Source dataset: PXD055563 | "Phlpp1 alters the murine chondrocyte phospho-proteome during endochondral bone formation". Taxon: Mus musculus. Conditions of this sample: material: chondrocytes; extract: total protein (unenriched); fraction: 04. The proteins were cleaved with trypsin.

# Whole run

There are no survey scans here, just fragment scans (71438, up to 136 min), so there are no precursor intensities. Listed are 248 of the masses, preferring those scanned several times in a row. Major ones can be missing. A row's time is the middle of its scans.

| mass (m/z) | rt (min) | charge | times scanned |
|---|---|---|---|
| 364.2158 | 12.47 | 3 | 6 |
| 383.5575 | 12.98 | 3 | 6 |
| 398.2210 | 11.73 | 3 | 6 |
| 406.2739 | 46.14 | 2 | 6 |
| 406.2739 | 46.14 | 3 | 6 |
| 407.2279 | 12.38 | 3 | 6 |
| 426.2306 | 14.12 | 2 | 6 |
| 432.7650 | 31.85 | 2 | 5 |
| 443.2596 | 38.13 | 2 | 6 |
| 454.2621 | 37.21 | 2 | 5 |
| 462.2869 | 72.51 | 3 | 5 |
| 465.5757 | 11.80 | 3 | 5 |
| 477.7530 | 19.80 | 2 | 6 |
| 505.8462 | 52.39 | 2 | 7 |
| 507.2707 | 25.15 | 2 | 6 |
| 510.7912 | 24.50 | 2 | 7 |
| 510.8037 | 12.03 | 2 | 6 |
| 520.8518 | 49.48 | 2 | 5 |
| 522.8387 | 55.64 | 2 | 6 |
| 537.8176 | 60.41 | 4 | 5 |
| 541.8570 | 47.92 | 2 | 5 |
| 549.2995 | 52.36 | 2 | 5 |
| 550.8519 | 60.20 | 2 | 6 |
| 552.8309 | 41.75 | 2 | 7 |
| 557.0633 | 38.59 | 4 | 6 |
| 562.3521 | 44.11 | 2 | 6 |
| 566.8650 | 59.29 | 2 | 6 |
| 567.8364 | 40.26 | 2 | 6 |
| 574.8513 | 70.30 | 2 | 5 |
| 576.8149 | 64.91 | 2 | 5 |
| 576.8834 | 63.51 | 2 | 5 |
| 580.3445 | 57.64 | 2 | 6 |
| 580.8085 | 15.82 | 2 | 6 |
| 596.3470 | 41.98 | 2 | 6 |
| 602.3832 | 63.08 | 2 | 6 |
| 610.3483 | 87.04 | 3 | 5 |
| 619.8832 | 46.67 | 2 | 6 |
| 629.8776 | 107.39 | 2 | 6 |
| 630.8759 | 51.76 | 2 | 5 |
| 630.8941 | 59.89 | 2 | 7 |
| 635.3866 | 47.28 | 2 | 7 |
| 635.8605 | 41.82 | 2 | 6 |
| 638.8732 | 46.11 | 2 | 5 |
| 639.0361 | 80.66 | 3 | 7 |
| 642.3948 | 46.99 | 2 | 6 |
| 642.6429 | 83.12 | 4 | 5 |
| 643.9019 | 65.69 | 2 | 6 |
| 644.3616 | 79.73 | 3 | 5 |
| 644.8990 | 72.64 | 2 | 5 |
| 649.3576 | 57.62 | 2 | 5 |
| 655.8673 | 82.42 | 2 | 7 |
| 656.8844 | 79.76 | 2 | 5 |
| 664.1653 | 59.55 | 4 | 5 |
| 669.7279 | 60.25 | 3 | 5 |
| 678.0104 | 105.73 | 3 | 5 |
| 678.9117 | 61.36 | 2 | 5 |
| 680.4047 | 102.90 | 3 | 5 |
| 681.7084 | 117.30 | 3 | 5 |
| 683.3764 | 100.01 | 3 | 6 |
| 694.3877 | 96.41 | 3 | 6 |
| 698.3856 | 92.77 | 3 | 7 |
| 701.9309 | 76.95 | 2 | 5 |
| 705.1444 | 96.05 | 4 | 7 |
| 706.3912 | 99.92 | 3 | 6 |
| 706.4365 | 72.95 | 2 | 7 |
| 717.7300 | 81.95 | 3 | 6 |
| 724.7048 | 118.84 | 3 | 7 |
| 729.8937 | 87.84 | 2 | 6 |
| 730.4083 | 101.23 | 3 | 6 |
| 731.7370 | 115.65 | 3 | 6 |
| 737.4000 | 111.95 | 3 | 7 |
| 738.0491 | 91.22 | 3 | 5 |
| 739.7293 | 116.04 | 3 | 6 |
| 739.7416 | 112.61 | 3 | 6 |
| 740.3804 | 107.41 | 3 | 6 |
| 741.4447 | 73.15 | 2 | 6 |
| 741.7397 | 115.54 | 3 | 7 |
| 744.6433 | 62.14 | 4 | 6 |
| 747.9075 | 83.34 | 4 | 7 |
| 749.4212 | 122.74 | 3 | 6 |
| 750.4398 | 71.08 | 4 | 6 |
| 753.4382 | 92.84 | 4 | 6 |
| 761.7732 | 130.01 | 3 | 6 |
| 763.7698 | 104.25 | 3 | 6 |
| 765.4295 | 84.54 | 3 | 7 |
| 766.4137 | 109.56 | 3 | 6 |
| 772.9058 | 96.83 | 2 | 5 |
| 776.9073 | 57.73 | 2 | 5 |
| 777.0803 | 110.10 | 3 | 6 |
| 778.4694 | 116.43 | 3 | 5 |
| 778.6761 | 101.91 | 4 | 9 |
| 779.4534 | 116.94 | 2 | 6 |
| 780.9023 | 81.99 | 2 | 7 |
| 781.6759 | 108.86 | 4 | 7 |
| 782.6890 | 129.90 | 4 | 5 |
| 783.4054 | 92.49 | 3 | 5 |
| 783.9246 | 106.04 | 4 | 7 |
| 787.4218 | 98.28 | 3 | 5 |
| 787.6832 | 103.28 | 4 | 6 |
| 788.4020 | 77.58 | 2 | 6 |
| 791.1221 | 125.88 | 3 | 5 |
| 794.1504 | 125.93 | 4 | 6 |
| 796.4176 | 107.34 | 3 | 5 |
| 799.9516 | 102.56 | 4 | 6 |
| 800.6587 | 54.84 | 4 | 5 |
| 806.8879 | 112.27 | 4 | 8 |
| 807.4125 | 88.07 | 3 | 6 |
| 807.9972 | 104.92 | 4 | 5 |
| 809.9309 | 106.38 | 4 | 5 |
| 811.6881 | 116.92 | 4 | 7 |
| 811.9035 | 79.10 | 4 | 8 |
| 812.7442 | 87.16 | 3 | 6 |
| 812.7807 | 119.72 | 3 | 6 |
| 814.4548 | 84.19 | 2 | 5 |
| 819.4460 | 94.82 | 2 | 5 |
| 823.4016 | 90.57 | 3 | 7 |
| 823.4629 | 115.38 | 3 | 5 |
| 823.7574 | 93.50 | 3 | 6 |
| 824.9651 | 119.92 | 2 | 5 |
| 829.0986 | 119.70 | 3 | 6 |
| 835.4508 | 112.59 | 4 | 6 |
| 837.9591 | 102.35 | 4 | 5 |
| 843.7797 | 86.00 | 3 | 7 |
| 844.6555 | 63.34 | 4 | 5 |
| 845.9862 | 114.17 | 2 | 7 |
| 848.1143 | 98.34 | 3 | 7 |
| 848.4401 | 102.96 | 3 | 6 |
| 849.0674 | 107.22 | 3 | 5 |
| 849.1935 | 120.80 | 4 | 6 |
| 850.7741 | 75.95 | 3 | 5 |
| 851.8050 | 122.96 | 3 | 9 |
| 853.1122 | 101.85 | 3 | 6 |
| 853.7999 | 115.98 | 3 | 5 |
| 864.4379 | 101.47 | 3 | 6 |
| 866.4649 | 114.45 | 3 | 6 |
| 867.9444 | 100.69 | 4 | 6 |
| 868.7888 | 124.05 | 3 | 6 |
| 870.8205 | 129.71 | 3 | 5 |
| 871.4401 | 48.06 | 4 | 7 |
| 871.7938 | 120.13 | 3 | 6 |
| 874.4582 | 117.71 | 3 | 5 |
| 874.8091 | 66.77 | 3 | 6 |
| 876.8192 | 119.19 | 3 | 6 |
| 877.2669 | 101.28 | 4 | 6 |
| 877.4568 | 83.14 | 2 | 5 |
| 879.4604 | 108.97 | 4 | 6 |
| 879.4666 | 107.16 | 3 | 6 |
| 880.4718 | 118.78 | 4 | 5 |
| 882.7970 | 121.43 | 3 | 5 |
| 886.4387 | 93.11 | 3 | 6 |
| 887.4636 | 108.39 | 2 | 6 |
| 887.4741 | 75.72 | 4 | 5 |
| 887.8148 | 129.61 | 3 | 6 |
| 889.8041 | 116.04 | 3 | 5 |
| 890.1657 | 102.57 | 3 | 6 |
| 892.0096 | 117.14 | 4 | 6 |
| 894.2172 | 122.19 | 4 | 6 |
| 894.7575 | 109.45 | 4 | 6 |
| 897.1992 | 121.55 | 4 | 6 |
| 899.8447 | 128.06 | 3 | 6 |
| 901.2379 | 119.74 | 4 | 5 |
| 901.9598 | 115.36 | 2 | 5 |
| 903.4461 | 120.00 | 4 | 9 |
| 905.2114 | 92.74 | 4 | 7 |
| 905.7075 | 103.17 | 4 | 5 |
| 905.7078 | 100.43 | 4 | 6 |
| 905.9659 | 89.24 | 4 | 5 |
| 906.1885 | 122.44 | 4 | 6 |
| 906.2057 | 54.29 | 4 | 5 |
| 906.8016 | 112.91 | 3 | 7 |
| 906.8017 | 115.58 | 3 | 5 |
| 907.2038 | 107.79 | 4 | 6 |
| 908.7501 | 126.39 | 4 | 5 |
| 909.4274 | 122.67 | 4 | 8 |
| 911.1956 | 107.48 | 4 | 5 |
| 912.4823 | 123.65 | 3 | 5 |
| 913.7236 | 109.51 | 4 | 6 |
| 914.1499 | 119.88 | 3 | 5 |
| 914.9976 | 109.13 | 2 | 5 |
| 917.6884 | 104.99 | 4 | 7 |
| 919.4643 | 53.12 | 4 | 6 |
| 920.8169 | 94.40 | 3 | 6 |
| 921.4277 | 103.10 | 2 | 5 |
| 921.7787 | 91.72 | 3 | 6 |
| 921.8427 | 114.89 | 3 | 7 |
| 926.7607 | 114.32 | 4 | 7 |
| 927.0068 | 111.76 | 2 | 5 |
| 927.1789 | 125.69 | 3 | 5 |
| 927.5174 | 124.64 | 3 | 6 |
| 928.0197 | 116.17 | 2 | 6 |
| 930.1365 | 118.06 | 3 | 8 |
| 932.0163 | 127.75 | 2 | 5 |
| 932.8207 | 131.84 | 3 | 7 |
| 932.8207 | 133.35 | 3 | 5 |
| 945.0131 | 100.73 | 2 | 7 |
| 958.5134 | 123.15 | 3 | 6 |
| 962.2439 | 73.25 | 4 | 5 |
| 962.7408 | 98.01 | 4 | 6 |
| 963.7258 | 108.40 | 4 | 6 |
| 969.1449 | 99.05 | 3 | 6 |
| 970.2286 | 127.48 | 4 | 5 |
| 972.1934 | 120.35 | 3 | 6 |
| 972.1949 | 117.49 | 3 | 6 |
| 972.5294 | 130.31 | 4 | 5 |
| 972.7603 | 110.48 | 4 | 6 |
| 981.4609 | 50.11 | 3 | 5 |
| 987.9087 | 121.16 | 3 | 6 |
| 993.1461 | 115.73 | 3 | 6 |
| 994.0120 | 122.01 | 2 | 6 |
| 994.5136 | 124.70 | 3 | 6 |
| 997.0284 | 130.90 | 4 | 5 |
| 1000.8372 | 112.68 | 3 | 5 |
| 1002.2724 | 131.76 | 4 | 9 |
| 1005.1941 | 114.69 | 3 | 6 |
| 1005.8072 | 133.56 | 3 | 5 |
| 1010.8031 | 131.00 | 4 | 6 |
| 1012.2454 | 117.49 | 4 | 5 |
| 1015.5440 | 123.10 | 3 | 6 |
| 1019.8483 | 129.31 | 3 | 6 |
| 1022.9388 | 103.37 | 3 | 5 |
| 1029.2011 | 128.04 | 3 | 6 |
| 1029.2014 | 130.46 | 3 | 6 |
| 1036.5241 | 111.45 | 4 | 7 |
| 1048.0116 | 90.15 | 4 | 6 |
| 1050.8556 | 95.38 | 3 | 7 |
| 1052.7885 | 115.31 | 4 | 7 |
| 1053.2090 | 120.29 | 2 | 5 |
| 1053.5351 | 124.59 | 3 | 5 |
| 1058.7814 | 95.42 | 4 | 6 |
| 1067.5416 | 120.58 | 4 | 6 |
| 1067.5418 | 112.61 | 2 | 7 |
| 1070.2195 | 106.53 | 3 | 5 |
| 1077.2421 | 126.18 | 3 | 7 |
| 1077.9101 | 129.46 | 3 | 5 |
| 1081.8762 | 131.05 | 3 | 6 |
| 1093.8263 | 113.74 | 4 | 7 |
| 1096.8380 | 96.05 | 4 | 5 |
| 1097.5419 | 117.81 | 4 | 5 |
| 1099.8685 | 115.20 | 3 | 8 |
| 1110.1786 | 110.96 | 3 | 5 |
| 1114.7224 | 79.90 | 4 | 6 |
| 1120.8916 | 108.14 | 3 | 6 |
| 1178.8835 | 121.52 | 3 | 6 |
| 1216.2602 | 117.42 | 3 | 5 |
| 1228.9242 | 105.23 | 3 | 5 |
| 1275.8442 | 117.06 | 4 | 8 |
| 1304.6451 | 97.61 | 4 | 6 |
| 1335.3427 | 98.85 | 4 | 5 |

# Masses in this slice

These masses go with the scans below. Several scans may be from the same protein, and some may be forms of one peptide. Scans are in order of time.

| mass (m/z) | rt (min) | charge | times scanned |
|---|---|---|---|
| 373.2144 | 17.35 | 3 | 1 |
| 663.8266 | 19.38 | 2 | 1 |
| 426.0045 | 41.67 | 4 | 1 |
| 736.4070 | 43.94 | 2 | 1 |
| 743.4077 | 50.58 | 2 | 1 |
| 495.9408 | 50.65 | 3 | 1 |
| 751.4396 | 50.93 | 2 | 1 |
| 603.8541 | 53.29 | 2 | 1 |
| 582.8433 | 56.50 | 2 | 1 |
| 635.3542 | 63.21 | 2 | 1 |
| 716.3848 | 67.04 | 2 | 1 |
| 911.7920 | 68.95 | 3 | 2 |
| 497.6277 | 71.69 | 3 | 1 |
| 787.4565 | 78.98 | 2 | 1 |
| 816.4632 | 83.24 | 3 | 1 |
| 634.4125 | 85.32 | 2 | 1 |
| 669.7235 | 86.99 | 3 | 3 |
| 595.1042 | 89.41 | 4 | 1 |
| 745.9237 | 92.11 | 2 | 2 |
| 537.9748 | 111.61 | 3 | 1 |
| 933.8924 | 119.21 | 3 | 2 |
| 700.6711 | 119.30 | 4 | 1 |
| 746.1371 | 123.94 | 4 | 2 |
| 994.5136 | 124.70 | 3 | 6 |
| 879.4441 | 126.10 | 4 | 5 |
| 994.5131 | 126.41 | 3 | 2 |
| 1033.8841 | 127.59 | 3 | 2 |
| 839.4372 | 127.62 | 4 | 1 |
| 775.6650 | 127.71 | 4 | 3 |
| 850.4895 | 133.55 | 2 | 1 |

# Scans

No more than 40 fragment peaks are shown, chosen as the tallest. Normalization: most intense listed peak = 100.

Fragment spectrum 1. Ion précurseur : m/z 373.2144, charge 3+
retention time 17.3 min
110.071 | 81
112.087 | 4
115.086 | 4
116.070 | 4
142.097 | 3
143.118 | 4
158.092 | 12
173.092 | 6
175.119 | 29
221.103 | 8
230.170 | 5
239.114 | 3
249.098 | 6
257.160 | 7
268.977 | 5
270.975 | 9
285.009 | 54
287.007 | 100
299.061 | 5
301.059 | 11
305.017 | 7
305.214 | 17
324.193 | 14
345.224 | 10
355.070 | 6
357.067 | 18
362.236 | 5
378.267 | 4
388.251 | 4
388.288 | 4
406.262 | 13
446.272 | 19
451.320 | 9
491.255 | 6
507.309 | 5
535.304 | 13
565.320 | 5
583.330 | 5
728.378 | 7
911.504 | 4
Sequence: [+304.2071]-TEHTAVR
Reliability: 98%
Protein: Host cell factor 2 (Hcfc2, Q9D968)
Labelled peaks: 175.119 y1 | 345.224 y3 | 446.272 y4 | 583.330 y5 | 406.262 b1 | 535.304 b2 | 158.092 y1-NH3 | 257.160 y2-NH3 | 565.320 y5-H2O | 378.267 a1 | 507.309 a2 | 110.071 Imm-H | 112.087 Imm-R-NH3 | 305.214 cleaved tag

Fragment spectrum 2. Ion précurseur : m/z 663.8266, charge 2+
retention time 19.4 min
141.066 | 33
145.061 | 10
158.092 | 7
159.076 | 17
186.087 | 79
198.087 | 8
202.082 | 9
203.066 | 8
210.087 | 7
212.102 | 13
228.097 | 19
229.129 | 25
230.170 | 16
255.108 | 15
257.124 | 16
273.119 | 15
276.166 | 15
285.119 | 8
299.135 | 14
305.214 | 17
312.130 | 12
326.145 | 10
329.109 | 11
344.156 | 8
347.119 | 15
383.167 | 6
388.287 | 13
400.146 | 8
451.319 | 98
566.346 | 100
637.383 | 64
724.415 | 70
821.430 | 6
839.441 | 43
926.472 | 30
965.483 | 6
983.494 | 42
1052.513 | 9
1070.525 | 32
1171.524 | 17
Sequence: GGAASGSDSADK[+304.2071]
Reliability: 99%
Protein: Peptidyl-prolyl cis-trans isomerase NIMA-interacting 4 (Pin4, Q9CWW6)
Labelled peaks: 451.319 y1 | 566.346 y2 | 637.383 y3 | 724.415 y4 | 839.441 y5 | 926.472 y6 | 983.494 y7 | 1070.525 y8 | 186.087 b3 | 257.124 b4 | 344.156 b5 | 821.430 y5-H2O | 965.483 y7-H2O | 1052.513 y8-H2O | 326.145 b5-H2O | 383.167 b6-H2O | 158.092 a3 | 229.129 a4 | 141.066 AS-H2O internal | 145.061 SG internal | 159.076 AS internal | 203.066 SD internal | 347.119 SGSD internal | 305.214 cleaved tag

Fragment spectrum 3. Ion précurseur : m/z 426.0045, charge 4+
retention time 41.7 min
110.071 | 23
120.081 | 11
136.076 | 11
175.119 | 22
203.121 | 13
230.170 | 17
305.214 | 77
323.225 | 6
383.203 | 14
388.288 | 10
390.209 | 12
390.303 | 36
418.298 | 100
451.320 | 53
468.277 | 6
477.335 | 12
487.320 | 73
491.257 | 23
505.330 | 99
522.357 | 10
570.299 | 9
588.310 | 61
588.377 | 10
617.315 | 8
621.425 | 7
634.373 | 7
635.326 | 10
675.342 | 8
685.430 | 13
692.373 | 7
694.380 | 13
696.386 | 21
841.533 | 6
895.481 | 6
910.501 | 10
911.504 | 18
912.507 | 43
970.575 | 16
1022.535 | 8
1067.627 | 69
Sequence: [+304.2071]-LSEPERPHK[+304.2071]
Reliability: 99%
Protein: Elongin-A (Eloa, Q8CB77)
Labelled peaks: 451.320 y1 | 588.377 y2 | 685.430 y3 | 841.533 y4 | 970.575 y5 | 1067.627 y6 | 418.298 b1 | 505.330 b2 | 634.373 b3 | 487.320 b2-H2O | 390.303 a1 | 477.335 a2 | 383.203 PER internal | 617.315 PERPH internal | 110.071 Imm-H | 305.214 cleaved tag

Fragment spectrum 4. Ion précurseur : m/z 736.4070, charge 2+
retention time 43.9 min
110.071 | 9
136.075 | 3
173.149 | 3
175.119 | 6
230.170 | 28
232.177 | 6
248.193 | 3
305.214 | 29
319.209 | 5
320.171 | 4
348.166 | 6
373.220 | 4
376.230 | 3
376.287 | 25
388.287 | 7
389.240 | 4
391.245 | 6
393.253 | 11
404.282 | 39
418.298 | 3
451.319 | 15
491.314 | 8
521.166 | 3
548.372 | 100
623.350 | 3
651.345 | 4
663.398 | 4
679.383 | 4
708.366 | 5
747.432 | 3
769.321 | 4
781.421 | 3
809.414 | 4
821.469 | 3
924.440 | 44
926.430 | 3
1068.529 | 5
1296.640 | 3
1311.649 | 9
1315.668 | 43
Sequence: [+304.2071]-VSC[+57.0215]GTDPK[+304.2071]
Reliability: 99%
Protein: Melanoma-associated antigen D1 (Maged2, Q9ER67)
Labelled peaks: 451.319 y1 | 548.372 y2 | 663.398 y3 | 821.469 y5 | 1068.529 y7 | 404.282 b1 | 491.314 b2 | 651.345 b3 | 708.366 b4 | 809.414 b5 | 924.440 b6 | 376.287 a1 | 623.350 a3 | 781.421 a5 | 305.214 cleaved tag

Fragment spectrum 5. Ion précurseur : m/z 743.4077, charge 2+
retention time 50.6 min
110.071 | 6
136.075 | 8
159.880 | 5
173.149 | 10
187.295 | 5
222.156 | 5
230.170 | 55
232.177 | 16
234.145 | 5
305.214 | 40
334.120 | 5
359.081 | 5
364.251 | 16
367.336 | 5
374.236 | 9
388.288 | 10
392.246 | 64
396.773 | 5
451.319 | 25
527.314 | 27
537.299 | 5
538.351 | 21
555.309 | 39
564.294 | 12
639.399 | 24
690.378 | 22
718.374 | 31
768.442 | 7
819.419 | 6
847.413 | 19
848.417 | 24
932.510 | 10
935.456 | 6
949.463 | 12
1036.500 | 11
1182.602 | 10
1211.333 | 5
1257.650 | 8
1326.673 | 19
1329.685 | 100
Sequence: [+304.2071]-SYYETSK[+304.2071]
Reliability: 99%
Protein: Melanoma-associated antigen D1 (Maged2, Q9ER67)
Labelled peaks: 451.319 y1 | 538.351 y2 | 639.399 y3 | 768.442 y4 | 392.246 b1 | 555.309 b2 | 718.374 b3 | 847.413 b4 | 537.299 b2-H2O | 364.251 a1 | 527.314 a2 | 690.378 a3 | 819.419 a4 | 136.075 Imm-Y | 305.214 cleaved tag

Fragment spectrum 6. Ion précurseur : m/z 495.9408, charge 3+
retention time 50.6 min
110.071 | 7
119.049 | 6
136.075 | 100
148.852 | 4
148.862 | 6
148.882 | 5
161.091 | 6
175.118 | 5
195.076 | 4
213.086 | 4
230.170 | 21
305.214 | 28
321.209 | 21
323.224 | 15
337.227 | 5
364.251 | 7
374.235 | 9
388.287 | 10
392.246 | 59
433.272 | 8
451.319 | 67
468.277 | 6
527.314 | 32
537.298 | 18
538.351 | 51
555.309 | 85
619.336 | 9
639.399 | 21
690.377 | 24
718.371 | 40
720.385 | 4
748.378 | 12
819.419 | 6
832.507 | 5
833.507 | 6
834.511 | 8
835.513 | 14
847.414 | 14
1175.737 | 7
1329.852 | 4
Same neutral mass as scan 5, in a different charge state and at about the same time. The peaks in common include that scan's b1, b2, b3, b4, y1, y2 and y3.
Sequence: [+304.2071]-SYYETSK[+304.2071]
Reliability: 99%
Protein: Melanoma-associated antigen D1 (Maged2, Q9ER67)
Labelled peaks: 451.319 y1 | 538.351 y2 | 639.399 y3 | 392.246 b1 | 555.309 b2 | 718.371 b3 | 847.414 b4 | 537.298 b2-H2O | 364.251 a1 | 527.314 a2 | 690.377 a3 | 819.419 a4 | 136.075 Imm-Y | 305.214 cleaved tag

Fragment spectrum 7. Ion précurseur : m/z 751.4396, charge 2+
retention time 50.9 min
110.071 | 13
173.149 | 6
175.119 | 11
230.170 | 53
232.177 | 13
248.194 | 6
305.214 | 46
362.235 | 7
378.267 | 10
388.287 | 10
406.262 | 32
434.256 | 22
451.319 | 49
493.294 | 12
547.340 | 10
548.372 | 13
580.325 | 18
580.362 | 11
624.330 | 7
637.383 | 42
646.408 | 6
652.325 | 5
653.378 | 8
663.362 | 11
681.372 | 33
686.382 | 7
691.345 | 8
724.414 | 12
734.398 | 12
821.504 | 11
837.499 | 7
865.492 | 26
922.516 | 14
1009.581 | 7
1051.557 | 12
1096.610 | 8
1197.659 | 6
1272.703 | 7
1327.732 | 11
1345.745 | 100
Sequence: [+304.2071]-TSSTALGEK[+304.2071]
Reliability: 99%
Protein: Elongin-A (Eloa, Q8CB77)
Labelled peaks: 451.319 y1 | 580.362 y2 | 637.383 y3 | 821.504 y5 | 1009.581 y7 | 1096.610 y8 | 406.262 b1 | 493.294 b2 | 580.325 b3 | 681.372 b4 | 865.492 b6 | 922.516 b7 | 1051.557 b8 | 663.362 b4-H2O | 734.398 b5-H2O | 378.267 a1 | 653.378 a4 | 837.499 a6 | 305.214 cleaved tag

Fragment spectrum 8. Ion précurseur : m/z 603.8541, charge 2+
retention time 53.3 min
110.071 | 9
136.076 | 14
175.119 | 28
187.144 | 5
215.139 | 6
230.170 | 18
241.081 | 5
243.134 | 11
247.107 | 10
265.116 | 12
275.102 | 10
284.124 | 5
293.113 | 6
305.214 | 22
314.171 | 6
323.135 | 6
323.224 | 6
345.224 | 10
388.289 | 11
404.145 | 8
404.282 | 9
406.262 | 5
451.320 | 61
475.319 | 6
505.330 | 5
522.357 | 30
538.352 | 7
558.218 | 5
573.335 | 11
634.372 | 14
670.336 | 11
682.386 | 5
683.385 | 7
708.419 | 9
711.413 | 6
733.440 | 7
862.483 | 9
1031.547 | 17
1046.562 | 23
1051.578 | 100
Sequence: [+304.2071]-TVEVEAVR
Reliability: 99%
Protein: Golgin-45 (Blzf1, Q8R2X8)
Labelled peaks: 175.119 y1 | 345.224 y3 | 573.335 y5 | 406.262 b1 | 505.330 b2 | 634.372 b3 | 733.440 b4 | 862.483 b5 | 305.214 cleaved tag

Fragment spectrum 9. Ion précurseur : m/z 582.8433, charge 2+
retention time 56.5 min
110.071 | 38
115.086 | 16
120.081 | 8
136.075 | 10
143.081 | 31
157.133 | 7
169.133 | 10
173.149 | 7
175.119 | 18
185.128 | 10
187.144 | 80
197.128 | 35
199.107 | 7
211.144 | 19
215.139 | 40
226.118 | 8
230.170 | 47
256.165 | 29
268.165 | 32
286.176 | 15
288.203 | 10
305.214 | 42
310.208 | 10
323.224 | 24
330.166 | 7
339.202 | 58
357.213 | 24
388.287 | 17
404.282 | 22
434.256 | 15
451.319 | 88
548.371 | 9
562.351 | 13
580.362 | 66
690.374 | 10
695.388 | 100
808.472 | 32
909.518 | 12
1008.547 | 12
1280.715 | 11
Sequence: AALTIDEK[+304.2071]
Reliability: 99%
Protein: Alpha-1-antiproteinase (SERPINA1, P34955, Bos taurus), a common contaminant
Labelled peaks: 451.319 y1 | 580.362 y2 | 695.388 y3 | 808.472 y4 | 909.518 y5 | 143.081 b2 | 256.165 b3 | 357.213 b4 | 562.351 y2-H2O | 339.202 b4-H2O | 115.086 a2 | 157.133 AL-CO internal | 185.128 AL internal | 187.144 LT-CO internal | 197.128 LT-H2O internal | 215.139 LT internal | 268.165 ALT-H2O internal | 286.176 ALT internal | 330.166 TID internal | 305.214 cleaved tag

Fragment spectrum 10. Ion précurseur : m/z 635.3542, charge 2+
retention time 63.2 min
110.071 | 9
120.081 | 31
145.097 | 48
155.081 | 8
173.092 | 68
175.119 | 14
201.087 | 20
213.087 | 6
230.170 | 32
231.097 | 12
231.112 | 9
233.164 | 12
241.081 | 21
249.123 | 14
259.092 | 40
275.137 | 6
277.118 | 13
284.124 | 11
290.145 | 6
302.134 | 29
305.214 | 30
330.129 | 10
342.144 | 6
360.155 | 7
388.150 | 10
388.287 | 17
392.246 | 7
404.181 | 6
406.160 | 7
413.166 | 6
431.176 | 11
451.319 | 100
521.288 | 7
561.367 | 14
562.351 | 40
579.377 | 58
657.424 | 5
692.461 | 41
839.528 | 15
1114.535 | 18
Sequence: TAEEFLQK[+304.2071]
Reliability: 99%
Protein: Scinderin (Scin, Q60604)
Labelled peaks: 451.319 y1 | 579.377 y2 | 692.461 y3 | 839.528 y4 | 173.092 b2 | 302.134 b3 | 431.176 b4 | 561.367 y2-H2O | 562.351 y2-NH3 | 155.081 b2-H2O | 284.124 b3-H2O | 413.166 b4-H2O | 145.097 a2 | 201.087 AE internal | 231.097 EE-CO internal | 241.081 EE-H2O internal | 249.123 EF-CO internal | 259.092 EE internal | 277.118 EF internal | 330.129 AEE internal | 388.150 EEF-H2O internal | 406.160 EEF internal | 120.081 Imm-F | 305.214 cleaved tag

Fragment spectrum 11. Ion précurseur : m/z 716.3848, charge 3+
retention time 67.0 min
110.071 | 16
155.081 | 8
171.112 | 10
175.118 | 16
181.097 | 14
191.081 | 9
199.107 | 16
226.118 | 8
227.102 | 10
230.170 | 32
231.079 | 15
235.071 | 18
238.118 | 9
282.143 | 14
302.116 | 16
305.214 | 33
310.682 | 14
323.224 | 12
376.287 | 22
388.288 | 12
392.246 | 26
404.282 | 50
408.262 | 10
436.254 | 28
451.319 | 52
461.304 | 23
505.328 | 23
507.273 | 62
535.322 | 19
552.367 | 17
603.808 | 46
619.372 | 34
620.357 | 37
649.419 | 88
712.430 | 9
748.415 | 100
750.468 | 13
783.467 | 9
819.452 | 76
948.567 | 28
Sequence: [+304.2071]-SDLQAMTM[+15.9949]PTTPTK[+304.2071] picked at isotope +1
Reliability: 50%
Could also be: [+304.2071]-SDLQAM[+15.9949]TMPTTPTK[+304.2071] picked at isotope +1 (45%)
Protein: Melanoma-associated antigen D1 (Maged2, Q9ER67)
Labelled peaks (best match): 451.319 y1 | 552.367 y2 | 649.419 y3 | 750.468 y4 | 948.567 y6 | 392.246 b1 | 507.273 b2 | 620.357 b3 | 748.415 b4 | 819.452 b5 | 171.112 PT-CO internal | 181.097 PT-H2O internal | 199.107 PT internal | 305.214 cleaved tag

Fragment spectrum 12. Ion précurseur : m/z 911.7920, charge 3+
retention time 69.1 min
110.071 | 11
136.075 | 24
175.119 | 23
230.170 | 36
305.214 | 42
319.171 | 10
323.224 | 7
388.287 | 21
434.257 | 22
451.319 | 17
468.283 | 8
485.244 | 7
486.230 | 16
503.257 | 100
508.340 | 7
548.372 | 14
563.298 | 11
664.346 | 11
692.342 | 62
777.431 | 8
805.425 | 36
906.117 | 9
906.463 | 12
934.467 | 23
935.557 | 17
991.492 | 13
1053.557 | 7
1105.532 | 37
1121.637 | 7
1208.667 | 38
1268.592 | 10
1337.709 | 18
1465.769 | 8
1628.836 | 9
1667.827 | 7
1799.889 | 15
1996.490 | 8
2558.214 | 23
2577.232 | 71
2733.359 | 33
Sequence: [+304.2071]-EEELEGNYQESWK[+304.2071]PSGSR
Reliability: 99%
Protein: Elongin-A (Eloa, Q8CB77)
Labelled peaks: 175.119 y1 | 319.171 y3 | 503.257 y5 | 935.557 y6 | 468.283 y6++ | 1121.637 y7 | 1208.667 y8 | 1337.709 y9 | 1465.769 y10 | 1628.836 y11 | 1799.889 y13 | 434.257 b1 | 563.298 b2 | 692.342 b3 | 805.425 b4 | 934.467 b5 | 991.492 b6 | 1105.532 b7 | 1268.592 b8 | 485.244 y5-H2O | 486.230 y5-NH3 | 664.346 a3 | 777.431 a4 | 906.117 precursor-NH3+++ | 2733.359 precursor | 136.075 Imm-Y | 305.214 cleaved tag

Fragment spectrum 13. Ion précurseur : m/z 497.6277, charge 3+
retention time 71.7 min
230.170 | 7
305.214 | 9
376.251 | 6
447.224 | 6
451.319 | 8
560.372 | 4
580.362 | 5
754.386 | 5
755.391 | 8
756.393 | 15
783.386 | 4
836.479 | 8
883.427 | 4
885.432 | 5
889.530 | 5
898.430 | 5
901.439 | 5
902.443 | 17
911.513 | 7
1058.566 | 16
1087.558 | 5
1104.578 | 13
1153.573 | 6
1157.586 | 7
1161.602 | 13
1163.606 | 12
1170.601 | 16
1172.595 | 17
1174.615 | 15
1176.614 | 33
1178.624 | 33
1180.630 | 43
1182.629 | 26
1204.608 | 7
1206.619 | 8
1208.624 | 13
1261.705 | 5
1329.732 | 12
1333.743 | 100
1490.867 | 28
Sequence: [+304.2071]-AALTIDEK[+304.2071], carrying a sodium ion in place of a proton (+21.982 Da) at an undetermined site
Reliability: 40%
Protein: Alpha-1-antiproteinase (SERPINA1, P34955, Bos taurus), a common contaminant, if the peptide is right
Labelled peaks: 451.319 y1 | 580.362 y2 | 376.251 b1 | 560.372 b3 | 911.513 b6 | 1490.867 precursor | 305.214 cleaved tag

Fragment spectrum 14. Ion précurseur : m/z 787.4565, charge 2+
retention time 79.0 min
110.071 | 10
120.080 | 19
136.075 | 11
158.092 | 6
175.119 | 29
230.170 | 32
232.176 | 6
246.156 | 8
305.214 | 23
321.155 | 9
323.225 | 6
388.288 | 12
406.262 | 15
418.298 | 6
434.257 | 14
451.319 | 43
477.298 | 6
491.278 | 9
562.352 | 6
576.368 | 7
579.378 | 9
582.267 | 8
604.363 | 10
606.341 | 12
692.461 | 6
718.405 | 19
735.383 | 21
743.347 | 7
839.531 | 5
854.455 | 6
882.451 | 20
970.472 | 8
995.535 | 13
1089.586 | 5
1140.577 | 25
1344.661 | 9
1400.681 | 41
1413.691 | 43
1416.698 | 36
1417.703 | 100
Relative to scan 10, the neutral mass is about 304.20 Da heavier. Recurring here: scan 10's y1, y2, y3 and y4. Shifted by that mass: scan 10's b2 to 477.298, b3 to 606.341, b4 to 735.383.
Sequence: [+304.2071]-TAEEFLQK[+304.2071]
Reliability: 99%
Protein: Scinderin (Scin, Q60604)
Labelled peaks: 451.319 y1 | 579.378 y2 | 692.461 y3 | 839.531 y4 | 406.262 b1 | 477.298 b2 | 606.341 b3 | 735.383 b4 | 882.451 b5 | 995.535 b6 | 562.352 y2-NH3 | 854.455 a5 | 120.080 Imm-F | 305.214 cleaved tag

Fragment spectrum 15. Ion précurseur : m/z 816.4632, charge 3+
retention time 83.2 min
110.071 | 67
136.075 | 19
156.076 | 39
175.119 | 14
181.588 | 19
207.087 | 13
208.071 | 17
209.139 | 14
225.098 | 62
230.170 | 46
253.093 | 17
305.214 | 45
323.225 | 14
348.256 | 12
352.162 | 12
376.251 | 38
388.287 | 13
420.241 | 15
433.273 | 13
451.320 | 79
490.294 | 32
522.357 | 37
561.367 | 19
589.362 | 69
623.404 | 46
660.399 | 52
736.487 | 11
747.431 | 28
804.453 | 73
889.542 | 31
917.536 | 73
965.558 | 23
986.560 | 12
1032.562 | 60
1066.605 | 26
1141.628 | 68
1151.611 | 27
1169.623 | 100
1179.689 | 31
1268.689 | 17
Sequence: [+304.2071]-AGGVASGLN[+0.9840]HVLTNDLTAK[+304.2071]
Reliability: 99%
Protein: Scinderin (Scin, Q60604)
Labelled peaks: 451.320 y1 | 522.357 y2 | 623.404 y3 | 736.487 y4 | 965.558 y6 | 1066.605 y7 | 1179.689 y8 | 376.251 b1 | 433.273 b2 | 490.294 b3 | 589.362 b4 | 660.399 b5 | 747.431 b6 | 804.453 b7 | 917.536 b8 | 1032.562 b9 | 1169.623 b10 | 1268.689 b11 | 1151.611 b10-H2O | 348.256 a1 | 561.367 a4 | 889.542 a8 | 1141.628 a10 | 225.098 N[+0.9840]H-CO internal | 253.093 N[+0.9840]H internal | 352.162 N[+0.9840]HV internal | 110.071 Imm-H | 305.214 cleaved tag

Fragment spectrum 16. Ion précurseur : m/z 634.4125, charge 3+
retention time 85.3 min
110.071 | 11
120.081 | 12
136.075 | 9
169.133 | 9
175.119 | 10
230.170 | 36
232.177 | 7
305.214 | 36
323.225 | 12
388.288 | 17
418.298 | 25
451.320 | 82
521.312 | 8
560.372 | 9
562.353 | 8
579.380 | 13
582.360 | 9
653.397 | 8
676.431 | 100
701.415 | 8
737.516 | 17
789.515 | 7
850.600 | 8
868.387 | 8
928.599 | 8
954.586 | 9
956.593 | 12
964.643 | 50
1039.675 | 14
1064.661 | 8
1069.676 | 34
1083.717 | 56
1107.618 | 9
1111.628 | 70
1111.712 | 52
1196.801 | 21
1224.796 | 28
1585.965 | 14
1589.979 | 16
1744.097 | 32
Sequence: [+304.2071]-K[+304.2071]LNFLPQK[+304.2071] picked at isotope +1
Reliability: 99%
Protein: Ribosome biogenesis protein BOP1 (Bop1, P97452)
Labelled peaks: 451.320 y1 | 579.380 y2 | 676.431 y3 | 789.515 y4 | 582.360 y7++ | 737.516 b1 | 850.600 b2 | 964.643 b3 | 1111.712 b4 | 1224.796 b5 | 562.353 y2-NH3 | 1083.717 a4 | 1196.801 a5 | 120.081 Imm-F | 305.214 cleaved tag

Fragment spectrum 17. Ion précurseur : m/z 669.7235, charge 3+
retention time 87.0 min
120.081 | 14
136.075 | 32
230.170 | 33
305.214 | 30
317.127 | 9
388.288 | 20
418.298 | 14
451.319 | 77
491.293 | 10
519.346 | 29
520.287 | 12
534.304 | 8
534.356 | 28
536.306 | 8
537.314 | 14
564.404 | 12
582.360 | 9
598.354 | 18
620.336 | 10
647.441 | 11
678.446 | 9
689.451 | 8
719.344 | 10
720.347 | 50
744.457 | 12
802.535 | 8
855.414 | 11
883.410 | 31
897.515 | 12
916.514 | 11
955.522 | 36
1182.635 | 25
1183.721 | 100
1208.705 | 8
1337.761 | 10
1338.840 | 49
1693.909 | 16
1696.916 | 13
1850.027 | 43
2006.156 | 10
Sequence: [+304.2071]-WEK[+304.2071]PFEMK[+304.2071]
Reliability: 99%
Protein: Alpha-1-antiproteinase (SERPINA1, P34955, Bos taurus), a common contaminant
Labelled peaks: 451.319 y1 | 582.360 y2 | 955.522 y5 | 491.293 b1 | 620.336 b2 | 120.081 Imm-F | 305.214 cleaved tag

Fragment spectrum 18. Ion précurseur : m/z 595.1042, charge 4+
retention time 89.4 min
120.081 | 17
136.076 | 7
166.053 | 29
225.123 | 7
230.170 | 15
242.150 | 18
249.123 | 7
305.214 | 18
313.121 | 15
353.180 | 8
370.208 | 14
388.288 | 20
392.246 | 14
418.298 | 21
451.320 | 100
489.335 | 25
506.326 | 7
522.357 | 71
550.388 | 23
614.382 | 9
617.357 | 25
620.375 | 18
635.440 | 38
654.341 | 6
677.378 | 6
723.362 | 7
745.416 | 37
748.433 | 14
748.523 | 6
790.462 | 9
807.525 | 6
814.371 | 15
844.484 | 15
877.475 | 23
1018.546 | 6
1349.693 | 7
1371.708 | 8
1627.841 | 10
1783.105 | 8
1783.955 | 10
Sequence: LQQLEDK[+304.2071]LNNELLAK[+304.2071]
Reliability: 90%
Protein: Alpha-1-antiproteinase (SERPINA1, P34955, Bos taurus), a common contaminant
Labelled peaks: 451.320 y1 | 522.357 y2 | 635.440 y3 | 748.523 y4 | 242.150 b2 | 370.208 b3 | 225.123 b2-NH3 | 353.180 b3-NH3 | 677.378 EDK[+304.2071] internal | 790.462 LEDK[+304.2071] internal | 305.214 cleaved tag

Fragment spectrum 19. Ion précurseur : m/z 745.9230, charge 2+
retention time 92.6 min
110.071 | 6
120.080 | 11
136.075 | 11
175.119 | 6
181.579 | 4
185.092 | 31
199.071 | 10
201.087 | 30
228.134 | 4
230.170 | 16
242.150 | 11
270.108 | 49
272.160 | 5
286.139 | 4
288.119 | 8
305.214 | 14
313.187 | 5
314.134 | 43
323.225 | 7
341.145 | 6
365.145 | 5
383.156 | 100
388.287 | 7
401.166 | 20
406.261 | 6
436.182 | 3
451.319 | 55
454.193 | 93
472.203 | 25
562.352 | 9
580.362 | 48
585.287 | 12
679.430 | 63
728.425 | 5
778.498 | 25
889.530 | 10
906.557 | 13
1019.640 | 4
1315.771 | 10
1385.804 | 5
Sequence: [+42.0106]-AAESALQVVEK[+304.2071]
Reliability: 99%
Protein: Elongin-A (Eloa, Q8CB77)
Labelled peaks: 451.319 y1 | 580.362 y2 | 679.430 y3 | 778.498 y4 | 906.557 y5 | 1019.640 y6 | 185.092 b2 | 314.134 b3 | 401.166 b4 | 472.203 b5 | 585.287 b6 | 562.352 y2-H2O | 889.530 y5-NH3 | 383.156 b4-H2O | 454.193 b5-H2O | 286.139 a3 | 201.087 AE internal | 228.134 QV internal | 242.150 LQ internal | 270.108 AES-H2O internal | 272.160 SAL internal | 288.119 AES internal | 313.187 ALQ internal | 305.214 cleaved tag

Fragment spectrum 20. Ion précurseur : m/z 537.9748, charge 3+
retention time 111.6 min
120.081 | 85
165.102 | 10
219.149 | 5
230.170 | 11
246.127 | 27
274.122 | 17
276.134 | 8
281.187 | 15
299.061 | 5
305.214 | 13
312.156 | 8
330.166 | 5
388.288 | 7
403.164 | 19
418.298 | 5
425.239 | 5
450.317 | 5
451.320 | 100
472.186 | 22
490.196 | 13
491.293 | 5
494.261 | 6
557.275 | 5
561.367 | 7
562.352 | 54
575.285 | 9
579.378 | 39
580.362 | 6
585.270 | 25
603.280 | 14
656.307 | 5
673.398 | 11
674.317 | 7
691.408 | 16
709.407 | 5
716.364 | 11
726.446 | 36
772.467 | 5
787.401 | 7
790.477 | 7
Sequence: C[+57.0215]IESLIAVFQK[+304.2071]
Reliability: 99%
Protein: Protein S100-A11 (S100a11, P50543)
Labelled peaks: 451.320 y1 | 579.378 y2 | 726.446 y3 | 274.122 b2 | 403.164 b3 | 490.196 b4 | 603.280 b5 | 716.364 b6 | 787.401 b7 | 561.367 y2-H2O | 562.352 y2-NH3 | 472.186 b4-H2O | 585.270 b5-H2O | 246.127 a2 | 575.285 a5 | 276.134 FQ internal | 312.156 IES-H2O internal | 330.166 IES internal | 120.081 Imm-F | 305.214 cleaved tag

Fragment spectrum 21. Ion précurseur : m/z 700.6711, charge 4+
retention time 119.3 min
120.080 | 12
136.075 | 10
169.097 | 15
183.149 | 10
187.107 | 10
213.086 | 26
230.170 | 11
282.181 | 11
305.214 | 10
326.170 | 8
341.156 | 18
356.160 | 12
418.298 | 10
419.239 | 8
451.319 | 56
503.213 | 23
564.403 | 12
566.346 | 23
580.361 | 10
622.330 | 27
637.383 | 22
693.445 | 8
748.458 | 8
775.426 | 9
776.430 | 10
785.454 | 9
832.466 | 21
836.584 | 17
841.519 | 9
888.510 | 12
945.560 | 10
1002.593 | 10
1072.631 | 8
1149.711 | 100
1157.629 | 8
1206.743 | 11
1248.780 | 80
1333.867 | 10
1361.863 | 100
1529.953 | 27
Sequence: [+304.2071]-K[+304.2071]VPTDVLPALPDIPLPAIHAN
Reliability: 99%
Protein: Elongin-A (Eloa, Q8CB77)
Labelled peaks: 341.156 y3 | 622.330 y6 | 832.466 y8 | 1157.629 y11 | 836.584 b2 | 1149.711 b5 | 1248.780 b6 | 1361.863 b7 | 1529.953 b9 | 1333.867 a7 | 169.097 PA internal | 213.086 PD internal | 282.181 LPA internal | 326.170 LPD internal | 419.239 PAIH internal | 305.214 cleaved tag

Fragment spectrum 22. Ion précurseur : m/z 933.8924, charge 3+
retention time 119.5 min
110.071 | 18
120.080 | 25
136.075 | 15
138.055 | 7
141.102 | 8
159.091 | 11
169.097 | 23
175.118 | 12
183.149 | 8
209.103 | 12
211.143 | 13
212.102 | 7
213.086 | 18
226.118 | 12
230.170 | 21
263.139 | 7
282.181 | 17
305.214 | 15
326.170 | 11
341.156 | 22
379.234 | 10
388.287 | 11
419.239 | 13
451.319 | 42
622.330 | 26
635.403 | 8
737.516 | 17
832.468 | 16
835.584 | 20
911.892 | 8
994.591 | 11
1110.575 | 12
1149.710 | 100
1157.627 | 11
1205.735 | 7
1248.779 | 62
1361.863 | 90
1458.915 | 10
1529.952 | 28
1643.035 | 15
Same neutral mass as scan 21, in a different charge state and at about the same time. The peaks in common include scan 21's b5, b6, b7, b9, y3, y6, y8 and y11.
Sequence: [+304.2071]-K[+304.2071]VPTDVLPALPDIPLPAIHAN
Reliability: 99%
Protein: Elongin-A (Eloa, Q8CB77)
Labelled peaks: 341.156 y3 | 263.139 y5++ | 622.330 y6 | 832.468 y8 | 1157.627 y11 | 737.516 b1 | 1149.710 b5 | 1248.779 b6 | 1361.863 b7 | 1458.915 b8 | 1529.952 b9 | 1643.035 b10 | 141.102 PA-CO internal | 169.097 PA internal | 183.149 LP-CO internal | 209.103 HA internal | 211.143 LP internal | 213.086 PD internal | 282.181 LPA internal | 326.170 LPD internal | 379.234 PALP internal | 419.239 PAIH internal | 110.071 Imm-H | 305.214 cleaved tag

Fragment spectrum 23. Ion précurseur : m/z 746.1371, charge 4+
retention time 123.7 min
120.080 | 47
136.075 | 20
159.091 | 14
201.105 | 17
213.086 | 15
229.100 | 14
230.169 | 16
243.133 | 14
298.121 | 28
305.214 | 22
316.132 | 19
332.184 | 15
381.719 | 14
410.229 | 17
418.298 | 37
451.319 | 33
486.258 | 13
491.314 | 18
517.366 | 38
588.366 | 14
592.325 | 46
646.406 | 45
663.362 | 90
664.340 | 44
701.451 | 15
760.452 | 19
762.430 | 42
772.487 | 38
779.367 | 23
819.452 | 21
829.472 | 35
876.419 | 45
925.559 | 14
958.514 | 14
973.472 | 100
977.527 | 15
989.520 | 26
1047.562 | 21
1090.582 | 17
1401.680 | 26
Sequence: [+304.2071]-GTEAVGSTFLEAIPMSLPPDVEFNR
Reliability: 90%
Protein: Alpha-1-antiproteinase (SERPINA1, P34955, Bos taurus), a common contaminant
Labelled peaks: 664.340 y5 | 779.367 y6 | 876.419 y7 | 973.472 y8 | 1401.680 y12 | 592.325 b3 | 663.362 b4 | 762.430 b5 | 819.452 b6 | 989.520 b8-H2O | 201.105 PM-CO internal | 213.086 PD internal | 229.100 PM internal | 243.133 LE internal | 298.121 PMS-H2O internal | 316.132 PMS internal | 120.080 Imm-F | 305.214 cleaved tag

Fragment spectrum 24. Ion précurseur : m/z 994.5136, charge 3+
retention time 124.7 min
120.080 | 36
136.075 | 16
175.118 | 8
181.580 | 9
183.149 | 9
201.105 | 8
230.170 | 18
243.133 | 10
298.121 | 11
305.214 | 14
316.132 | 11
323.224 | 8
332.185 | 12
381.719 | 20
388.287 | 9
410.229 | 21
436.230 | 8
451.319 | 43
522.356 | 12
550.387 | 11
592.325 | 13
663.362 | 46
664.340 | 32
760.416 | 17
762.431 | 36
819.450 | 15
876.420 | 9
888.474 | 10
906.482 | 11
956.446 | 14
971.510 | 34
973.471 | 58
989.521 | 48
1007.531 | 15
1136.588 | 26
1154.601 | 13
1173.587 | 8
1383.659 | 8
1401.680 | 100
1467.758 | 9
The same neutral mass as scan 23, in a different charge state. Shared peaks include scan 23's b3, b4, b5, b6, y5, y7, y8 and y12.
Sequence: [+304.2071]-GTEAVGSTFLEAIPMSLPPDVEFNR
Reliability: 99%
Protein: Alpha-1-antiproteinase (SERPINA1, P34955, Bos taurus), a common contaminant
Labelled peaks: 175.118 y1 | 436.230 y3 | 664.340 y5 | 876.420 y7 | 973.471 y8 | 1173.587 y10 | 1401.680 y12 | 592.325 b3 | 663.362 b4 | 762.431 b5 | 819.450 b6 | 906.482 b7 | 1007.531 b8 | 1154.601 b9 | 1467.758 b12 | 956.446 y8-NH3 | 1383.659 y12-H2O | 888.474 b7-H2O | 989.521 b8-H2O | 1136.588 b9-H2O | 243.133 LE internal | 298.121 PMS-H2O internal | 316.132 PMS internal | 120.080 Imm-F | 305.214 cleaved tag

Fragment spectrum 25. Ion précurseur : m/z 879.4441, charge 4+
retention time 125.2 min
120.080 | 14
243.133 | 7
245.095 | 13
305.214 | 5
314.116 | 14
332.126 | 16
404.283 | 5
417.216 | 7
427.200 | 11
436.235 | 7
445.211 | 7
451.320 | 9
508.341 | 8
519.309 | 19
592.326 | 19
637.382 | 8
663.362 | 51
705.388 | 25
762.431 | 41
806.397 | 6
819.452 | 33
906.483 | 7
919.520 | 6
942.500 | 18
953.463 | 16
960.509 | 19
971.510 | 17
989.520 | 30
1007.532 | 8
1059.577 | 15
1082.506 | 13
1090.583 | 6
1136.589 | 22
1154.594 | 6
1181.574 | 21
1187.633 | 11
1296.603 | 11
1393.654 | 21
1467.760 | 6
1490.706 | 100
Against scan 23, this peptide measures about 533.23 Da heavier. Shared peaks include scan 23's b3, b4, b5 and b6.
Sequence: [+304.2071]-GTEAVGSTFLEAIPM[+15.9949]SLPPDVEFNRPFLC[+57.0215]
Reliability: 80%
Could also be: [+304.2071]-GTEAVGSTFLEAIP[+15.9949]MSLPPDVEFNRPFLC[+57.0215] (20%)
Protein: Alpha-1-antiproteinase (SERPINA1, P34955, Bos taurus), a common contaminant
Labelled peaks (best match): 806.397 y6 | 953.463 y7 | 1082.506 y8 | 1181.574 y9 | 1296.603 y10 | 1393.654 y11 | 1490.706 y12 | 592.326 b3 | 663.362 b4 | 762.431 b5 | 819.452 b6 | 906.483 b7 | 1007.532 b8 | 1154.594 b9 | 1467.760 b12 | 989.520 b8-H2O | 1136.589 b9-H2O | 243.133 LE internal | 245.095 PM[+15.9949] internal | 314.116 PM[+15.9949]S-H2O internal | 332.126 PM[+15.9949]S internal | 445.211 IPM[+15.9949]S internal | 120.080 Imm-F | 305.214 cleaved tag

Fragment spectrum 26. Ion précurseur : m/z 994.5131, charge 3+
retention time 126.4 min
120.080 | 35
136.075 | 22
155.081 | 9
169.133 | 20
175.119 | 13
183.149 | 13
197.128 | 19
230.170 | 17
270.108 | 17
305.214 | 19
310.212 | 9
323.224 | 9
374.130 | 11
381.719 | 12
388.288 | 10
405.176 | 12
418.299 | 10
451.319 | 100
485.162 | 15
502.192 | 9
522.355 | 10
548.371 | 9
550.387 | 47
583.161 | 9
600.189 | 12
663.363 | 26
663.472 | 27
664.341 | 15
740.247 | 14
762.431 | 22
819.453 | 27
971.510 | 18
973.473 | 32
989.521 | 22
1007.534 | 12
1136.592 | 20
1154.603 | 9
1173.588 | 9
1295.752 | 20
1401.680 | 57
The same precursor as scan 24, but 2 min later. Shared peaks include scan 24's b6, b8, b9, y1, y5, y8, y10 and y12.
Sequence: [+304.2071]-GTEAVGSTFLEAIPMSLPPDVEFNR
Reliability: 90%
Protein: Alpha-1-antiproteinase (SERPINA1, P34955, Bos taurus), a common contaminant
Labelled peaks: 175.119 y1 | 664.341 y5 | 973.473 y8 | 1173.588 y10 | 1401.680 y12 | 663.363 b4 | 762.431 b5 | 819.453 b6 | 1007.534 b8 | 1154.603 b9 | 989.521 b8-H2O | 1136.592 b9-H2O | 120.080 Imm-F | 305.214 cleaved tag

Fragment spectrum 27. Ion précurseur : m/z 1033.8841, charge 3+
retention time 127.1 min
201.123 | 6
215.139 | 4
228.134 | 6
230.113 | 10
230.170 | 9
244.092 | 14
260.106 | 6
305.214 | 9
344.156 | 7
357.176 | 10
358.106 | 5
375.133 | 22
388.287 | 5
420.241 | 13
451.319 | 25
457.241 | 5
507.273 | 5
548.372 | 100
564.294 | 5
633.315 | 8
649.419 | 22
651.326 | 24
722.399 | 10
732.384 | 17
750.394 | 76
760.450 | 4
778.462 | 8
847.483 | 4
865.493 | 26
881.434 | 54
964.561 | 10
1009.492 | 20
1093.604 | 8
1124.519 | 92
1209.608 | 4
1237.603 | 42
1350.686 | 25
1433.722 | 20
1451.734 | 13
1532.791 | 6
Sequence: [+304.2071]-DSGSVMQDLLTVTQNLEVSETPK[+304.2071]
Reliability: 99%
Protein: Melanoma-associated antigen D1 (Maged2, Q9ER67)
Labelled peaks: 451.319 y1 | 548.372 y2 | 649.419 y3 | 778.462 y4 | 865.493 y5 | 964.561 y6 | 1093.604 y7 | 420.241 b1 | 507.273 b2 | 564.294 b3 | 651.326 b4 | 750.394 b5 | 881.434 b6 | 1009.492 b7 | 1124.519 b8 | 1237.603 b9 | 1350.686 b10 | 1451.734 b11 | 760.450 y4-H2O | 847.483 y5-H2O | 633.315 b4-H2O | 732.384 b5-H2O | 1433.722 b11-H2O | 1532.791 b12-H2O | 722.399 a5 | 1209.608 a9 | 201.123 TV internal | 215.139 LT internal | 228.134 NL internal | 230.113 TQ internal | 244.092 QD internal | 260.106 MQ internal | 344.156 TQN internal | 357.176 QDL internal | 375.133 MQD internal | 457.241 TQNL internal | 305.214 cleaved tag

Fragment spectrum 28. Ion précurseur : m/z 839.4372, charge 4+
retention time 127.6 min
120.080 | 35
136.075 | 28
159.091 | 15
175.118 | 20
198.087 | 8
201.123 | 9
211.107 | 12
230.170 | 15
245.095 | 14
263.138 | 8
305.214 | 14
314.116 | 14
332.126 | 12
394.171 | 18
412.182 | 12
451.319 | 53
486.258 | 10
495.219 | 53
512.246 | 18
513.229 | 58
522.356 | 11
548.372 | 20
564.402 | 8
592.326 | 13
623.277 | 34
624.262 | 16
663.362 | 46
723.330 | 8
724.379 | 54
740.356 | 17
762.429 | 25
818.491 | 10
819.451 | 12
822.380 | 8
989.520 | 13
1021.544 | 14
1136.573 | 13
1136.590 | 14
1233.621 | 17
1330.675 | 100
Against scan 23, this peptide measures about 373.20 Da heavier. The peaks in common include that scan's b3, b4, b5 and b6.
Sequence: [+304.2071]-GTEAVGSTFLEAIPM[+15.9949]SLPPDVEFNRPFL
Reliability: 70%
Could also be: [+304.2071]-GTEAVGSTFLEAIP[+15.9949]MSLPPDVEFNRPFL (15%)
Protein: Alpha-1-antiproteinase (SERPINA1, P34955, Bos taurus), a common contaminant
Labelled peaks (best match): 1021.544 y8 | 1136.573 y9 | 1233.621 y10 | 1330.675 y11 | 592.326 b3 | 663.362 b4 | 762.429 b5 | 819.451 b6 | 989.520 b8-H2O | 1136.590 b9-H2O | 314.116 PM[+15.9949]S-H2O internal | 332.126 PM[+15.9949]S internal | 120.080 Imm-F | 305.214 cleaved tag

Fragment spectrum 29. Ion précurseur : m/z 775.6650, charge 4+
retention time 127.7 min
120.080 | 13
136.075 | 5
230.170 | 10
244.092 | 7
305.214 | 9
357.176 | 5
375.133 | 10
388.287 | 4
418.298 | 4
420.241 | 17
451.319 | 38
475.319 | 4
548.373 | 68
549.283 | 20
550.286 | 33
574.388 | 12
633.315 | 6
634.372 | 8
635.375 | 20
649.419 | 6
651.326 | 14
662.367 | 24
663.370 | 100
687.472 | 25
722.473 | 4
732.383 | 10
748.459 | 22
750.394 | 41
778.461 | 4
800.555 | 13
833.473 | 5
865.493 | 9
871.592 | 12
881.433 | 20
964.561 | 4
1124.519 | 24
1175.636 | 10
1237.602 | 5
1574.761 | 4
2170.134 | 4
Same neutral mass as scan 27, at another charge. The peaks in common include scan 27's b8, b9, y1, y2, y3, y4, y5 and y6.
Sequence: [+304.2071]-DSGSVMQDLLTVTQNLEVSETPK[+304.2071]
Reliability: 99%
Protein: Melanoma-associated antigen D1 (Maged2, Q9ER67)
Labelled peaks: 451.319 y1 | 548.373 y2 | 649.419 y3 | 778.461 y4 | 865.493 y5 | 964.561 y6 | 1175.636 y18++ | 420.241 b1 | 651.326 b4 | 750.394 b5 | 881.433 b6 | 1124.519 b8 | 1237.602 b9 | 633.315 b4-H2O | 732.383 b5-H2O | 244.092 QD internal | 357.176 QDL internal | 375.133 MQD internal | 305.214 cleaved tag

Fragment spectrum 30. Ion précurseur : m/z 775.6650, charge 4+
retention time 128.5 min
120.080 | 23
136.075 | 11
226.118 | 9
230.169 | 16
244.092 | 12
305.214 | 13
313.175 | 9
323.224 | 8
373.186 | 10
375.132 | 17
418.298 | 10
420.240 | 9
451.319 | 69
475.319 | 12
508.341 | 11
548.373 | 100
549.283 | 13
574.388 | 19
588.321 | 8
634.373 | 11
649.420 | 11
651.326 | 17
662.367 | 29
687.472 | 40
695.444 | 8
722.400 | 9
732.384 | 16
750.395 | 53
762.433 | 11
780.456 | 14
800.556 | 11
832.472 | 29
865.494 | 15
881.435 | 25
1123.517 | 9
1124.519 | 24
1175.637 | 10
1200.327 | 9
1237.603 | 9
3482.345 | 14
Same precursor as scan 29. Shared peaks include that scan's b6, b8, b9, y1, y2, y3, y5 and y18++.
Sequence: [+304.2071]-DSGSVMQDLLTVTQNLEVSETPK[+304.2071]
Reliability: 90%
Protein: Melanoma-associated antigen D1 (Maged2, Q9ER67)
Labelled peaks: 451.319 y1 | 548.373 y2 | 649.420 y3 | 865.494 y5 | 1175.637 y18++ | 420.240 b1 | 651.326 b4 | 750.395 b5 | 881.435 b6 | 1124.519 b8 | 1237.603 b9 | 732.384 b5-H2O | 722.400 a5 | 244.092 QD internal | 375.132 MQD internal | 305.214 cleaved tag

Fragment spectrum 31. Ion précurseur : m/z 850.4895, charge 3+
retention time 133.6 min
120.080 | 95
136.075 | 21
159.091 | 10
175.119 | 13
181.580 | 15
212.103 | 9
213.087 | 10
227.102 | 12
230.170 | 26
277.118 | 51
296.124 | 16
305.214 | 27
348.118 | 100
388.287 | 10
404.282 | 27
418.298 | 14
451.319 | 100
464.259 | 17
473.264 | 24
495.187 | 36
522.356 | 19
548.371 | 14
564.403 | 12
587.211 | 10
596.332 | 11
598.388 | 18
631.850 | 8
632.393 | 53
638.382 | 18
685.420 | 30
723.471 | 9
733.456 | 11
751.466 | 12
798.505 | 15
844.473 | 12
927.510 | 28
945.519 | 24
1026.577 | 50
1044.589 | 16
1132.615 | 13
Sequence: [+304.2071]-VLDPN[+0.9840]TVFALVNYISFK[+304.2071]
Reliability: 98%
Protein: Alpha-1-antiproteinase (SERPINA1, P34955, Bos taurus), a common contaminant
Labelled peaks: 451.319 y1 | 598.388 y2 | 685.420 y3 | 798.505 y4 | 404.282 b1 | 632.393 b3 | 844.473 b5 | 945.519 b6 | 1044.589 b7 | 927.510 b6-H2O | 1026.577 b7-H2O | 213.087 DP internal | 120.080 Imm-F | 136.075 Imm-Y | 305.214 cleaved tag

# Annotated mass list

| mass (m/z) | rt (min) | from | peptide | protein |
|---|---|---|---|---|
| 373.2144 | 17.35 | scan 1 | [+304.2071]-TEHTAVR | Hcfc2 |
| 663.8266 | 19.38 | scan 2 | GGAASGSDSADK[+304.2071] | Pin4 |
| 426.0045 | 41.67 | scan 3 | [+304.2071]-LSEPERPHK[+304.2071] | Eloa |
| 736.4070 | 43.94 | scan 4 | [+304.2071]-VSC[+57.0215]GTDPK[+304.2071] | Maged2 |
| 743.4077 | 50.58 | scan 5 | [+304.2071]-SYYETSK[+304.2071] | Maged2 |
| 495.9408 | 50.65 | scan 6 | [+304.2071]-SYYETSK[+304.2071] | Maged2 |
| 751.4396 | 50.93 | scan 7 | [+304.2071]-TSSTALGEK[+304.2071] | Eloa |
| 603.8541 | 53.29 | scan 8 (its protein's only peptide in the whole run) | [+304.2071]-TVEVEAVR | Blzf1 (rests on one peptide) |
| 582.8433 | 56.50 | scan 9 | AALTIDEK[+304.2071] | SERPINA1 of Bos taurus, a contaminant |
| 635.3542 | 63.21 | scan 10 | TAEEFLQK[+304.2071] | Scin |
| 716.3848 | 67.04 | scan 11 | [+304.2071]-SDLQAMTM[+15.9949]PTTPTK[+304.2071] picked at isotope +1 (site uncertain) | Maged2 |
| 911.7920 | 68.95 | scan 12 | [+304.2071]-EEELEGNYQESWK[+304.2071]PSGSR | Eloa |
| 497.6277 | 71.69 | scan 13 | [+304.2071]-AALTIDEK[+304.2071] + a sodium ion in place of a proton (+21.982 Da) (site open) (only a guess) | SERPINA1 of Bos taurus, a contaminant, if the peptide is right |
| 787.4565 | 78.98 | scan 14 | [+304.2071]-TAEEFLQK[+304.2071] | Scin |
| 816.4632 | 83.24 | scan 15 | [+304.2071]-AGGVASGLN[+0.9840]HVLTNDLTAK[+304.2071] | Scin |
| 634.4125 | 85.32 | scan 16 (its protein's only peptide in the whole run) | [+304.2071]-K[+304.2071]LNFLPQK[+304.2071] picked at isotope +1 | Bop1 (rests on one peptide) |
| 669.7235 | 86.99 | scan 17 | [+304.2071]-WEK[+304.2071]PFEMK[+304.2071] | SERPINA1 of Bos taurus, a contaminant |
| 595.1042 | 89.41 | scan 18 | LQQLEDK[+304.2071]LNNELLAK[+304.2071] | SERPINA1 of Bos taurus, a contaminant |
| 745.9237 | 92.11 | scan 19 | [+42.0106]-AAESALQVVEK[+304.2071] | Eloa |
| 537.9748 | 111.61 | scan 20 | C[+57.0215]IESLIAVFQK[+304.2071] | S100a11 |
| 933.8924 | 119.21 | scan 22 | [+304.2071]-K[+304.2071]VPTDVLPALPDIPLPAIHAN | Eloa |
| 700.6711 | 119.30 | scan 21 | [+304.2071]-K[+304.2071]VPTDVLPALPDIPLPAIHAN | Eloa |
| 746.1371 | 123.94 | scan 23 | [+304.2071]-GTEAVGSTFLEAIPMSLPPDVEFNR | SERPINA1 of Bos taurus, a contaminant |
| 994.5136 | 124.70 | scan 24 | [+304.2071]-GTEAVGSTFLEAIPMSLPPDVEFNR | SERPINA1 of Bos taurus, a contaminant |
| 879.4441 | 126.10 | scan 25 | [+304.2071]-GTEAVGSTFLEAIPM[+15.9949]SLPPDVEFNRPFLC[+57.0215] (site uncertain) | SERPINA1 of Bos taurus, a contaminant |
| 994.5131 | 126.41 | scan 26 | [+304.2071]-GTEAVGSTFLEAIPMSLPPDVEFNR | SERPINA1 of Bos taurus, a contaminant |
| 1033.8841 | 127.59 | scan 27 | [+304.2071]-DSGSVMQDLLTVTQNLEVSETPK[+304.2071] | Maged2 |
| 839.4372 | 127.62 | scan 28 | [+304.2071]-GTEAVGSTFLEAIPM[+15.9949]SLPPDVEFNRPFL (site uncertain) | SERPINA1 of Bos taurus, a contaminant |
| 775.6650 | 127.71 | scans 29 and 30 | [+304.2071]-DSGSVMQDLLTVTQNLEVSETPK[+304.2071] | Maged2 |
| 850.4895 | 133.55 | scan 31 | [+304.2071]-VLDPN[+0.9840]TVFALVNYISFK[+304.2071] | SERPINA1 of Bos taurus, a contaminant |

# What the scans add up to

- Scans 3, 7, 12, 19, 21 and 22: 5 peptides of Elongin-A (Eloa, Q8CB77). These scans cover residues 2-12, 105-122, 136-144, 422-430 and 473-493 of its 773 residues.
- Scans 4, 5, 6, 11, 27, 29 and 30: 4 peptides of Melanoma-associated antigen D1 (Maged2, Q9ER67). These scans cover residues 22-44, 111-124, 126-133 and 447-453 of its 616 residues.
- Scans 9, 17, 18, 23, 24, 25, 26, 28 and 31: 7 peptides of Alpha-1-antiproteinase (SERPINA1, P34955, Bos taurus), a common contaminant. These scans cover residues 197-213, 216-223, 282-296 and 358-394 of its 416 residues. Scan 13 may belong here too.
- Scans 10, 14 and 15: 2 peptides of Scinderin (Scin, Q60604). These scans cover residues 119-137 and 312-319 of its 715 residues.